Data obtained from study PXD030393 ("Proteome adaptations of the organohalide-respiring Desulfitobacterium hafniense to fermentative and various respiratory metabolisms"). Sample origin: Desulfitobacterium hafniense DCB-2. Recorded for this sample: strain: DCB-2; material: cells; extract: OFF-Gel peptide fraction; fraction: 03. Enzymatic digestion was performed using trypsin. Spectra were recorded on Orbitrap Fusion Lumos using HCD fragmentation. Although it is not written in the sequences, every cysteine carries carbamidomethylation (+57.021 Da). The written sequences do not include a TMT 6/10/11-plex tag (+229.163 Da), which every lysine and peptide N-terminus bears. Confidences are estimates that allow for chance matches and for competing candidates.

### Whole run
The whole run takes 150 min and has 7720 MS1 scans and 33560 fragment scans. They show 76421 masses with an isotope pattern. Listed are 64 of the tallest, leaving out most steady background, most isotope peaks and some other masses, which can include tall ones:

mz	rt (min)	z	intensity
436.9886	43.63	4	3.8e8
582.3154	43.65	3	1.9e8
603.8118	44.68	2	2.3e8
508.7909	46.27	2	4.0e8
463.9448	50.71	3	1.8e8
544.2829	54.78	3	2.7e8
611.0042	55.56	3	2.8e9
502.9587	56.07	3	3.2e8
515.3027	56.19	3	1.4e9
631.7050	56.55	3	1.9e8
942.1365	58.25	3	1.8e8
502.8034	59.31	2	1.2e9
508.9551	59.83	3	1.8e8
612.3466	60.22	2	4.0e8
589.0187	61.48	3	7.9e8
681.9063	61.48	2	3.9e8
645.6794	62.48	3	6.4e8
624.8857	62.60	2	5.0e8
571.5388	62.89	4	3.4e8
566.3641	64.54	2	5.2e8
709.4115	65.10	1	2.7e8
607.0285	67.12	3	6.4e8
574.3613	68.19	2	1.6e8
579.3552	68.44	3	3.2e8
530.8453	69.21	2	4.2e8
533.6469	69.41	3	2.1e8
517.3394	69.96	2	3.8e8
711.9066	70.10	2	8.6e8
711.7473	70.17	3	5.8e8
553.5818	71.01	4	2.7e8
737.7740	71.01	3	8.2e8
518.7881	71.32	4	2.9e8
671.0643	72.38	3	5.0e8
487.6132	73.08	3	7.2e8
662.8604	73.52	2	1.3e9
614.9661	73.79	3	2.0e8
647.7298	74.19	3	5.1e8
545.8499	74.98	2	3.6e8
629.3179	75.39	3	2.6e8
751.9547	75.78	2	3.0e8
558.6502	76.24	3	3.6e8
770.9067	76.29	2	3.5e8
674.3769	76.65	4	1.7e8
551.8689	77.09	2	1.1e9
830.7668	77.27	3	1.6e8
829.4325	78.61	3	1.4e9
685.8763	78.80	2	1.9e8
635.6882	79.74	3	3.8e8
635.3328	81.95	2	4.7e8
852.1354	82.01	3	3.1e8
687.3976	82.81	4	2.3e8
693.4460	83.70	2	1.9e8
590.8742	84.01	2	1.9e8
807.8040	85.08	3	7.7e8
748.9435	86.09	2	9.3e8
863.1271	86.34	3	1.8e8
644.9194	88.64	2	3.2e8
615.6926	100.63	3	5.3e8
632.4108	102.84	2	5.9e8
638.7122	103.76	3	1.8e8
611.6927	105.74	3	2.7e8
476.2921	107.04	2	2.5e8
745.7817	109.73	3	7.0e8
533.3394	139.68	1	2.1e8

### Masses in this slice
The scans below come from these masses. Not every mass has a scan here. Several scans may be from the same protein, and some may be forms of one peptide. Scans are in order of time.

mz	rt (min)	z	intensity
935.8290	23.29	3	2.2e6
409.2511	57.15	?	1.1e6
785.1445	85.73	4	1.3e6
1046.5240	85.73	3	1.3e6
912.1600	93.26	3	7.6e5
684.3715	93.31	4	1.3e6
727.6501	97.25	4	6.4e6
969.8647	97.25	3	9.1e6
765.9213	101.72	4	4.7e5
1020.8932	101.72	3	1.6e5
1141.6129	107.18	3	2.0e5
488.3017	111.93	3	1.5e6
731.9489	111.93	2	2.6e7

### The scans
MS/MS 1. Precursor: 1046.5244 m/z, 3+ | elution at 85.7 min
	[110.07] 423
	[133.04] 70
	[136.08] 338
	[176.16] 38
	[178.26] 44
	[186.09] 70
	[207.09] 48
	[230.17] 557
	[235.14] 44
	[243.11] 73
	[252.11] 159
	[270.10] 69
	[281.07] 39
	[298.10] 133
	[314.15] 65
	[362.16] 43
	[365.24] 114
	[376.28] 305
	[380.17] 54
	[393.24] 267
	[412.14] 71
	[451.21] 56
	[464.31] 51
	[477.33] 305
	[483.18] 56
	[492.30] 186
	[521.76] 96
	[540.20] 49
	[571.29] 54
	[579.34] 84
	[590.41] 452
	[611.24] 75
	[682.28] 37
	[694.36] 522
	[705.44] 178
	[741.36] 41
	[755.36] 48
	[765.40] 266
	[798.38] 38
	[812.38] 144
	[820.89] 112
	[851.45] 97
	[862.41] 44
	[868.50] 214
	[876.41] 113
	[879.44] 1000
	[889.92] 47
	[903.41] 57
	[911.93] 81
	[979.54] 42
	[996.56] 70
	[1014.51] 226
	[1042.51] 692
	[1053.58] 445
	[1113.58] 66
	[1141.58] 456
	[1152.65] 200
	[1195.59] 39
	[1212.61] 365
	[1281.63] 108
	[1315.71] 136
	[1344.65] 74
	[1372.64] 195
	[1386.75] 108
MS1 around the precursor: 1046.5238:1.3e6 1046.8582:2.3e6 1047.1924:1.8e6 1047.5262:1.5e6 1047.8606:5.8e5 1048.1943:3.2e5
Interpreted peaks: b6 879.44 | b7 1042.51 | intact tag 230.17 | b4 694.36 | b8 1141.58 | y3 590.41 | y7 1053.58 | immonium H 110.07 | b9 1212.61 | immonium Y 136.08 | y1 376.28 | y2 477.33 | b1 393.24 | b5 765.40 | a7 1014.51 | y5 868.50 | y8 1152.65 | b10 1372.64 | b2 492.30 | y4 705.44 | internal HN 252.11 | b12^2 812.38 | y9 1315.71 | internal CH 298.10 | a1 365.24 | b13^2 876.41 | y10 1386.75 | a6 851.45 | b3 579.34 | b14^2 911.93 | a10 1344.65 | internal NQ 243.11 | internal CHN 412.14 | immonium C(cam) 133.04 | y6 996.56 | internal AN 186.09 | internal CH-CO 270.10 | a8 1113.58 | internal NQA 314.15 | b14-NH3^2 903.41 | internal HNQA 451.21 | internal ACHN 483.18 | internal HNQ 380.17 | a2 464.31 | internal CHNQ 540.20 | b11^2 755.36 | b6-NH3 862.41 | y6-NH3 979.54 | b9-NH3 1195.59
Top candidate: YVSDANYVACHNQAYVGQYDLTK [0.99]
From: Pyruvate:ferredoxin oxidoreductase (Dhaf_0054, B8FY18)

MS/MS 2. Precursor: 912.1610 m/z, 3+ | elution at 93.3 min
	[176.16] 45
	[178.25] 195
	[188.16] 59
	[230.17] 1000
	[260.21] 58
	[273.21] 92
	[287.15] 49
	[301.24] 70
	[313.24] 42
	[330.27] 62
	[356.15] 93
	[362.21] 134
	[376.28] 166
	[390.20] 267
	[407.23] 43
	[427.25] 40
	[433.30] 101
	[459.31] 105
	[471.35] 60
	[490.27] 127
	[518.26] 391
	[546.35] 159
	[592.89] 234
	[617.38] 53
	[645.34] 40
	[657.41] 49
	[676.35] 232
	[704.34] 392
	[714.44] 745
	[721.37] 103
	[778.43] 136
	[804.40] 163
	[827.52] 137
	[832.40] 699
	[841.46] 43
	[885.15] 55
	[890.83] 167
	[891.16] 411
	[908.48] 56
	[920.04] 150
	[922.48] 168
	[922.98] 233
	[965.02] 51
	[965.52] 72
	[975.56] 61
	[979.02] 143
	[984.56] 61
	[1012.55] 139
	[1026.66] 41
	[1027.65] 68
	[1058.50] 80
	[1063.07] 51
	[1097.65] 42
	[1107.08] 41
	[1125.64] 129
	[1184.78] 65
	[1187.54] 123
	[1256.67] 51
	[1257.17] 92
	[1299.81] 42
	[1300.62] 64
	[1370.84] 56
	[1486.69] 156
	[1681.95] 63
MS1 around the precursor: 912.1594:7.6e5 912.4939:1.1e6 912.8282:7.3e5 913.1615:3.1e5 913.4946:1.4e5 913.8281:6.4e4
Interpreted peaks: intact tag 230.17 | y5-CH4SO 714.44 | b4 832.40 | parent-CH4SO^3 13C 891.16 | b3 704.34 | b2 518.26 | b1 390.20 | b11^2 13C 922.98 | a3 676.35 | b11^2 922.48 | parent-CH4SO^3 890.83 | y1 376.28 | a4 804.40 | y3-CH4SO 546.35 | b10 1486.69 | b12^2 979.02 | y6-CH4SO 827.52 | y5 778.43 | a1 362.21 | a2 490.27 | b7 1187.54 | y2-CH4SO 459.31 | internal PEE 356.15 | b6 1058.50 | y7-CH4SO 1184.78 | b8 1300.62 | y9-CH4SO 1370.84 | y4-CH4SO 617.38 | b14^2 1063.07 | internal LADK 657.41 | y8-CH4SO 1299.81
Top candidate: CQWQPEELADKLPASM(+15.99)K [0.98]
From: Pyruvate:ferredoxin oxidoreductase (Dhaf_0054, B8FY18)

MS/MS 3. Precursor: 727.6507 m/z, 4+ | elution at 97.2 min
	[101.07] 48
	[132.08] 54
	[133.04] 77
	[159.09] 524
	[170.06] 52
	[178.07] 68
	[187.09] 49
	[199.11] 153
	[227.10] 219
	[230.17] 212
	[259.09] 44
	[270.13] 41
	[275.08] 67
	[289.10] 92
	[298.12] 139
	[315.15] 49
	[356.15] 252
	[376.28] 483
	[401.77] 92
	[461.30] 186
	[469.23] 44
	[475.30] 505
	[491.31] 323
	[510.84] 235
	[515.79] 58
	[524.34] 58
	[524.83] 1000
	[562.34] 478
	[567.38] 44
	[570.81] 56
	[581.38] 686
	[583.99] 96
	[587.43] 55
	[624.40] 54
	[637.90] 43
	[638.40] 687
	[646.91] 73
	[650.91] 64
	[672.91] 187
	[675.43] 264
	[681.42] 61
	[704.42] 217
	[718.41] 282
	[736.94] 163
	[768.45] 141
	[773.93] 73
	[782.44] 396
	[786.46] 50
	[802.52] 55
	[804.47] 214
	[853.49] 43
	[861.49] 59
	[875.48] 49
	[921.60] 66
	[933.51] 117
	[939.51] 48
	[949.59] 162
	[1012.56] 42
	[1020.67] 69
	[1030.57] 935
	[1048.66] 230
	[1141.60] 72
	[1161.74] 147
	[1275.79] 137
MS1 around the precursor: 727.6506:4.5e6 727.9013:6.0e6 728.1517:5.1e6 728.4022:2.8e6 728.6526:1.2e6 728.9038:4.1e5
Interpreted peaks: b6^2 524.83 | y7 1030.57 | b8^2 638.40 | b7^2 581.38 | immonium W 159.09 | b5^2 475.30 | y1 376.28 | y3 562.34 | b10^2 782.44 | y2 491.31 | b9^2 718.41 | y4 675.43 | internal PEE 356.15 | b6 1048.66 | internal PE 227.10 | y5 804.47 | intact tag 230.17 | b5 949.59 | internal PE-CO 199.11 | b7 1161.74 | b8 1275.79 | y6 933.51 | b4^2 401.77 | internal CQ 289.10 | immonium C(cam) 133.04 | b10-NH3^2 773.93 | y8-NH3 1141.60 | a6 1020.67 | internal NC 275.08 | a5 921.60 | y7^2 515.79 | y8-H2O^2 570.81 | b1 587.43 | b4 802.52 | y5-H2O 786.46 | internal QW 315.15 | b11^2 875.48 | b12^2 939.51 | immonium Q 101.07 | internal PEEL 469.23 | internal EE 259.09 | y7-H2O 1012.56
Top candidate: KGGTFVLNCQWQPEELADK [0.99]
From: Pyruvate:ferredoxin oxidoreductase (Dhaf_0054, B8FY18)

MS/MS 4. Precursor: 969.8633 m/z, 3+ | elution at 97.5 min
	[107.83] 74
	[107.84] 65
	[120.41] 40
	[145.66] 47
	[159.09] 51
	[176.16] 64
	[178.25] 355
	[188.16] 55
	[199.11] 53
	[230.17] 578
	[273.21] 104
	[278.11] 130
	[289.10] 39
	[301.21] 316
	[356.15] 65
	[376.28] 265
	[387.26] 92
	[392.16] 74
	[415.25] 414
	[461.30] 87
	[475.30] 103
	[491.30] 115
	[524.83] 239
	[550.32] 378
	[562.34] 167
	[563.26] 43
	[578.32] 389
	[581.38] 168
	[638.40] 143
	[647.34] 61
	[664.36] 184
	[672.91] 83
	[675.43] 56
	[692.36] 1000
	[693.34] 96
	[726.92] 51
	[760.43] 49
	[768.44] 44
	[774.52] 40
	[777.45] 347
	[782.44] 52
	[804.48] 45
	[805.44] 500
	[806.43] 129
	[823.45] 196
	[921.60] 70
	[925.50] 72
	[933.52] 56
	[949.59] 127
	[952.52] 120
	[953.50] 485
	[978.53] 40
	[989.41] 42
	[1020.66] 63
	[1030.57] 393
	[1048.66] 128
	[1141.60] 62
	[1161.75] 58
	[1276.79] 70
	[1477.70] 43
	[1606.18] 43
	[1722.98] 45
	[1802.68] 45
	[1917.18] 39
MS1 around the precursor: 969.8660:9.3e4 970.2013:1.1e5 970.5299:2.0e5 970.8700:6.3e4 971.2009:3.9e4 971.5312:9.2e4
The same neutral mass as scan 3, at another charge and at about the same time. The peaks in common include scan 3's b10^2, y1, y2, y3, y4, y5, y6 and y7.
Interpreted peaks: intact tag 230.17 | y7 1030.57 | y1 376.28 | b6^2 524.83 | b7^2 581.38 | y3 562.34 | b8^2 638.40 | b6 1048.66 | b5 949.59 | y2 491.30 | b5^2 475.30 | a5 921.60 | internal PEE 356.15 | a6 1020.66 | y8-NH3 1141.60 | b7 1161.75 | y6 933.52 | y4 675.43 | b10^2 782.44 | immonium W 159.09 | y5 804.48
Top candidate: KGGTFVLNCQWQPEELADK [0.99]
From: Pyruvate:ferredoxin oxidoreductase (Dhaf_0054, B8FY18)

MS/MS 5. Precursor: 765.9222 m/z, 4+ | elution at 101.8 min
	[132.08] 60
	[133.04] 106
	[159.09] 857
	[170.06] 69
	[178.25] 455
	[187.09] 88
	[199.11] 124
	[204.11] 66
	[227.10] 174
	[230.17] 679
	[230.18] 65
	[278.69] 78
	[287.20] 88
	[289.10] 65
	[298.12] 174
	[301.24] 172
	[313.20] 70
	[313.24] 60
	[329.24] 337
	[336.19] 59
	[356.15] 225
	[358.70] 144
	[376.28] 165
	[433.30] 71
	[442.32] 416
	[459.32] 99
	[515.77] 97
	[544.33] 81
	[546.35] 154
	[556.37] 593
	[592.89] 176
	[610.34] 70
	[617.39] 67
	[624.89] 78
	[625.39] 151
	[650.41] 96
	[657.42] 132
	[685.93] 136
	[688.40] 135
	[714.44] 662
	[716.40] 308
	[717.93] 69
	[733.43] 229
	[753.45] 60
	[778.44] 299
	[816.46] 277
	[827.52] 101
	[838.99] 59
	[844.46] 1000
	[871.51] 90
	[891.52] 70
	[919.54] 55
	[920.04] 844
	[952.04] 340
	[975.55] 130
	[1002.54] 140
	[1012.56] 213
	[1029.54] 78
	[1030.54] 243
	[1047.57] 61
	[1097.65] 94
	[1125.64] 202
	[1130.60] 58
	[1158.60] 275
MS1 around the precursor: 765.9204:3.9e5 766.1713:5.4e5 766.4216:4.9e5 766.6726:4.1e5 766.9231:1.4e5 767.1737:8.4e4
Relative to scan 2, this peptide measures about 326.20 Da heavier. Shared peaks include scan 2's y1 and y5. Shifted by that mass: that scan's b1 to 716.40 (b4 here), b2 to 844.46 (b5 here), b3 to 1030.54 (b6 here), b4 to 1158.60 (b7 here).
Interpreted peaks: b5 844.46 | immonium W 159.09 | y13-CH4SO^2 920.04 | intact tag 230.17 | y5-CH4SO 714.44 | b3 556.37 | b2 442.32 | y13^2 952.04 | b1 329.24 | b4 716.40 | y5 778.44 | a5 816.46 | b7 1158.60 | b6 1030.54 | internal PEE 356.15 | y7-CH4SO^2 592.89 | internal PE 227.10 | a1 301.24 | y1 376.28 | y3-CH4SO 546.35 | a6 1002.54 | y9-CH4SO^2 685.93 | a4 688.40 | internal LADK 657.42 | internal PE-CO 199.11 | immonium C(cam) 133.04 | y6-CH4SO 827.52 | y2-CH4SO 459.32 | internal ADK 544.33 | y7^2 624.89 | y3 610.34 | y6 891.52 | y9^2 717.93 | y4-CH4SO 617.39 | internal CQ 289.10 | y11^2 838.99 | a7 1130.60
Top candidate: VLNCQWQPEELADKLPASM(+15.99)K [0.98]
From: Pyruvate:ferredoxin oxidoreductase (Dhaf_0054, B8FY18)

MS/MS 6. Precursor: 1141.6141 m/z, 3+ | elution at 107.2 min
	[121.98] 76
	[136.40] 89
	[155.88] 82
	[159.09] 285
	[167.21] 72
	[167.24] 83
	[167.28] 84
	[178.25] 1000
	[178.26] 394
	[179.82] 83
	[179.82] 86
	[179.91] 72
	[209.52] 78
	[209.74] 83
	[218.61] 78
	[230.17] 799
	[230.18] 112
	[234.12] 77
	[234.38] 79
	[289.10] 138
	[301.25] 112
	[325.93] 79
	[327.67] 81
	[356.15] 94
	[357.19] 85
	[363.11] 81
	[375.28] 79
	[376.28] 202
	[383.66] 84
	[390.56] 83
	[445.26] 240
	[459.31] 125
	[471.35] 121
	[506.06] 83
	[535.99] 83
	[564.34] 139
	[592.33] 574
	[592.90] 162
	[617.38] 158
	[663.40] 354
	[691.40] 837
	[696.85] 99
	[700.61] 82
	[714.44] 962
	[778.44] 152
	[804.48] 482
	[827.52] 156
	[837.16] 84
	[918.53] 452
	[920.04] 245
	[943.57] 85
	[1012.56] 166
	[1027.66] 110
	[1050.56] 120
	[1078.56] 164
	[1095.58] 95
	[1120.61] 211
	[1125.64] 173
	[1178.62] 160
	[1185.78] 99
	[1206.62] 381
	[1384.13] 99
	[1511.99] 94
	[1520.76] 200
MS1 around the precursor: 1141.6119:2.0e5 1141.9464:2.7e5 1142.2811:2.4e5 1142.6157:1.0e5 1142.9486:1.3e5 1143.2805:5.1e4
Relative to scan 5, the neutral mass is about 362.16 Da heavier. Shared peaks include that scan's y1 and y5. Shifted by that mass: scan 5's b1 to 691.40 (b5 here), b2 to 804.48 (b6 here), b3 to 918.53 (b7 here), b4 to 1078.56 (b8 here), b5 to 1206.62 (b9 here).
Interpreted peaks: y5-CH4SO 714.44 | b5 691.40 | intact tag 230.17 | b4 592.33 | b6 804.48 | b7 918.53 | b9 1206.62 | a5 663.40 | immonium W 159.09 | b3 445.26 | y1 376.28 | b11 1520.76 | b8 1078.56 | a9 1178.62 | y4-CH4SO 617.38 | y6-CH4SO 827.52 | y5 778.44 | a4 564.34 | y2-CH4SO 459.31 | a8 1050.56 | internal PEE 356.15
Top candidate: GGTFVLNCQWQPEELADKLPASM(+15.99)K [0.90]
From: Pyruvate:ferredoxin oxidoreductase (Dhaf_0054, B8FY18)

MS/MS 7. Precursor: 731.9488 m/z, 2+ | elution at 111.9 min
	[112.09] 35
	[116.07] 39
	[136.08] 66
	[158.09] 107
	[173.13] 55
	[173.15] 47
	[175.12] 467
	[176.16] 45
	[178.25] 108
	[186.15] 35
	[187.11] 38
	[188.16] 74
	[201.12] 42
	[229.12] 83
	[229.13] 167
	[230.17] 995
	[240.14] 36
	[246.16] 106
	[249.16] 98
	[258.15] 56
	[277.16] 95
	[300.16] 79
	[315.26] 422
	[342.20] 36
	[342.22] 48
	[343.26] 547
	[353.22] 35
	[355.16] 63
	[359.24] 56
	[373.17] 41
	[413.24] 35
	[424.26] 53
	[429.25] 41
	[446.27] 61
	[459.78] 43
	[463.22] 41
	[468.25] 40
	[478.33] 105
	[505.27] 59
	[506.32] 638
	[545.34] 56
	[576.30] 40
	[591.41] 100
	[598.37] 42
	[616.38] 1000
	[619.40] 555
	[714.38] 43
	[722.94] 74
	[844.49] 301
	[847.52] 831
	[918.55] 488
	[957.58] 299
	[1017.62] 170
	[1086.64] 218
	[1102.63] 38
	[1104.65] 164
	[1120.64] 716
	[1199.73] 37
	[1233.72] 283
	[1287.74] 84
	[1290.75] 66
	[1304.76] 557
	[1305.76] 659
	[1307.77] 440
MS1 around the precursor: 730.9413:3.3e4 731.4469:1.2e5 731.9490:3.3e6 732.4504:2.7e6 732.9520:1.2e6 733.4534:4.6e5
Interpreted peaks: y6 616.38 | intact tag 230.17 | b5 847.52 | y10 1120.64 | b2 506.32 | b3 619.40 | b1 343.26 | b6 918.55 | y1 175.12 | a1 315.26 | y8 844.49 | y9 957.58 | b8-H2O 1086.64 | b7 1017.62 | y2-NH3 229.13 | b8 1104.65 | y1-NH3 158.09 | y2 246.16 | a2 478.33 | a3 591.41 | internal YI-CO 249.16 | internal YI 277.16 | internal ID 229.12 | internal IDA 300.16 | parent-H2O^2 722.94 | immonium Y 136.08 | y4 446.27 | internal YIID 505.27 | internal AVS 258.15 | y5 545.34 | y3 359.24 | internal SI-CO 173.13 | y3-NH3 342.22 | y7-NH3 714.38 | internal SI 201.12 | y6-H2O 598.37 | internal DAVS 373.17 | y4-NH3 429.25 | y10-H2O 1102.63 | internal VS 187.11 | b9-H2O 1199.73 | internal AVS-H2O 240.14 | internal IID 342.20 | immonium R-NH3 112.09 | internal IIDA 413.24
Top candidate: LYIIDAVSIAR [0.99]
From: Pyruvate:ferredoxin oxidoreductase (Dhaf_0054, B8FY18)

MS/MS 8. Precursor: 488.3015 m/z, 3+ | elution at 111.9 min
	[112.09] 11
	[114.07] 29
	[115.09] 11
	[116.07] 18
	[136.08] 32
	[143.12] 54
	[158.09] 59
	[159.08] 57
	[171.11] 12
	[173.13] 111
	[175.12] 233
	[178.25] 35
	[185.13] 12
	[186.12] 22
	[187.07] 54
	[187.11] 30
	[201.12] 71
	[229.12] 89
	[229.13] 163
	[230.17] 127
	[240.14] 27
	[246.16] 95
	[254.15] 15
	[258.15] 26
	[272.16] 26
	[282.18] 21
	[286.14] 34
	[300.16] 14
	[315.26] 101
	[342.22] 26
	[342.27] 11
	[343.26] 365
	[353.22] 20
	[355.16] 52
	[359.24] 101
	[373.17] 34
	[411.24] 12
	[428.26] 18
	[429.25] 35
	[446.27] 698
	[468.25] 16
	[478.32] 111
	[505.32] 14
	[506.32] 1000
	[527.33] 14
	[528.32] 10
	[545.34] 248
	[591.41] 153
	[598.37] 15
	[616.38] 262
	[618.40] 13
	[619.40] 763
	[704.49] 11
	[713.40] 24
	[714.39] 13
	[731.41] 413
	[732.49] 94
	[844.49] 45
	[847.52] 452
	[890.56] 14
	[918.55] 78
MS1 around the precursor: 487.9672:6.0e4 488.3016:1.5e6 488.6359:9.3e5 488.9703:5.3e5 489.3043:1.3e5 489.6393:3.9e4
The same neutral mass as scan 7, at another charge and at about the same time. Recurring here: scan 7's b6, y1, y2, y3, y4, y5, y6 and y8.
Interpreted peaks: b2 506.32 | b3 619.40 | y4 446.27 | b5 847.52 | y7 731.41 | b1 343.26 | y6 616.38 | y5 545.34 | y1 175.12 | y2-NH3 229.13 | a3 591.41 | intact tag 230.17 | internal SI-CO 173.13 | a2 478.32 | a1 315.26 | y3 359.24 | y2 246.16 | b4 732.49 | internal ID 229.12 | b6 918.55 | internal SI 201.12 | y1-NH3 158.09 | internal DA-CO 159.08 | internal AV-CO 143.12 | internal DA 187.07 | y8 844.49 | y4-NH3 429.25 | internal DAV 286.14 | internal DAVS 373.17 | immonium Y 136.08 | internal VS 187.11 | internal AVS-H2O 240.14 | internal AVS 258.15 | internal SIA 272.16 | y3-NH3 342.22 | y7-H2O 713.40 | y4-H2O 428.26 | internal SIA-H2O 254.15 | y6-H2O 598.37 | y5-H2O 527.33 | a6 890.56 | internal IDA 300.16 | y7-NH3 714.39 | internal AV 171.11 | internal IA 185.13 | a4 704.49 | immonium R-NH3 112.09 | y5-NH3 528.32
Top candidate: LYIIDAVSIAR [0.99]
From: Pyruvate:ferredoxin oxidoreductase (Dhaf_0054, B8FY18)

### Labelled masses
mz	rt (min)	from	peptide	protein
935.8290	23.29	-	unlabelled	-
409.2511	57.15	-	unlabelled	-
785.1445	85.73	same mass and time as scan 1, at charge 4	YVSDANYVACHNQAYVGQYDLTK	Pyruvate:ferredoxin oxidoreductase (B8FY18)
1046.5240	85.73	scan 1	YVSDANYVACHNQAYVGQYDLTK	Pyruvate:ferredoxin oxidoreductase (B8FY18)
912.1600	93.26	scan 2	CQWQPEELADKLPASM(+15.99)K	Pyruvate:ferredoxin oxidoreductase (B8FY18)
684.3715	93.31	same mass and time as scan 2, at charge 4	CQWQPEELADKLPASM(+15.99)K	Pyruvate:ferredoxin oxidoreductase (B8FY18)
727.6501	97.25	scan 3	KGGTFVLNCQWQPEELADK	Pyruvate:ferredoxin oxidoreductase (B8FY18)
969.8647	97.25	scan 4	KGGTFVLNCQWQPEELADK	Pyruvate:ferredoxin oxidoreductase (B8FY18)
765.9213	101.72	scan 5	VLNCQWQPEELADKLPASM(+15.99)K	Pyruvate:ferredoxin oxidoreductase (B8FY18)
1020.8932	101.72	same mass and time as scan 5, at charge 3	VLNCQWQPEELADKLPASM(+15.99)K	Pyruvate:ferredoxin oxidoreductase (B8FY18)
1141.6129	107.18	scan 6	GGTFVLNCQWQPEELADKLPASM(+15.99)K	Pyruvate:ferredoxin oxidoreductase (B8FY18)
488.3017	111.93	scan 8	LYIIDAVSIAR	Pyruvate:ferredoxin oxidoreductase (B8FY18)
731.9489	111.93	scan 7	LYIIDAVSIAR	Pyruvate:ferredoxin oxidoreductase (B8FY18)

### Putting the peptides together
- Scans 1, 2, 3, 4, 5, 6, 7 and 8: 6 peptides of Pyruvate:ferredoxin oxidoreductase (Dhaf_0054, B8FY18). These scans cover residues 478-500, 504-528 and 538-548 of its 1176 residues.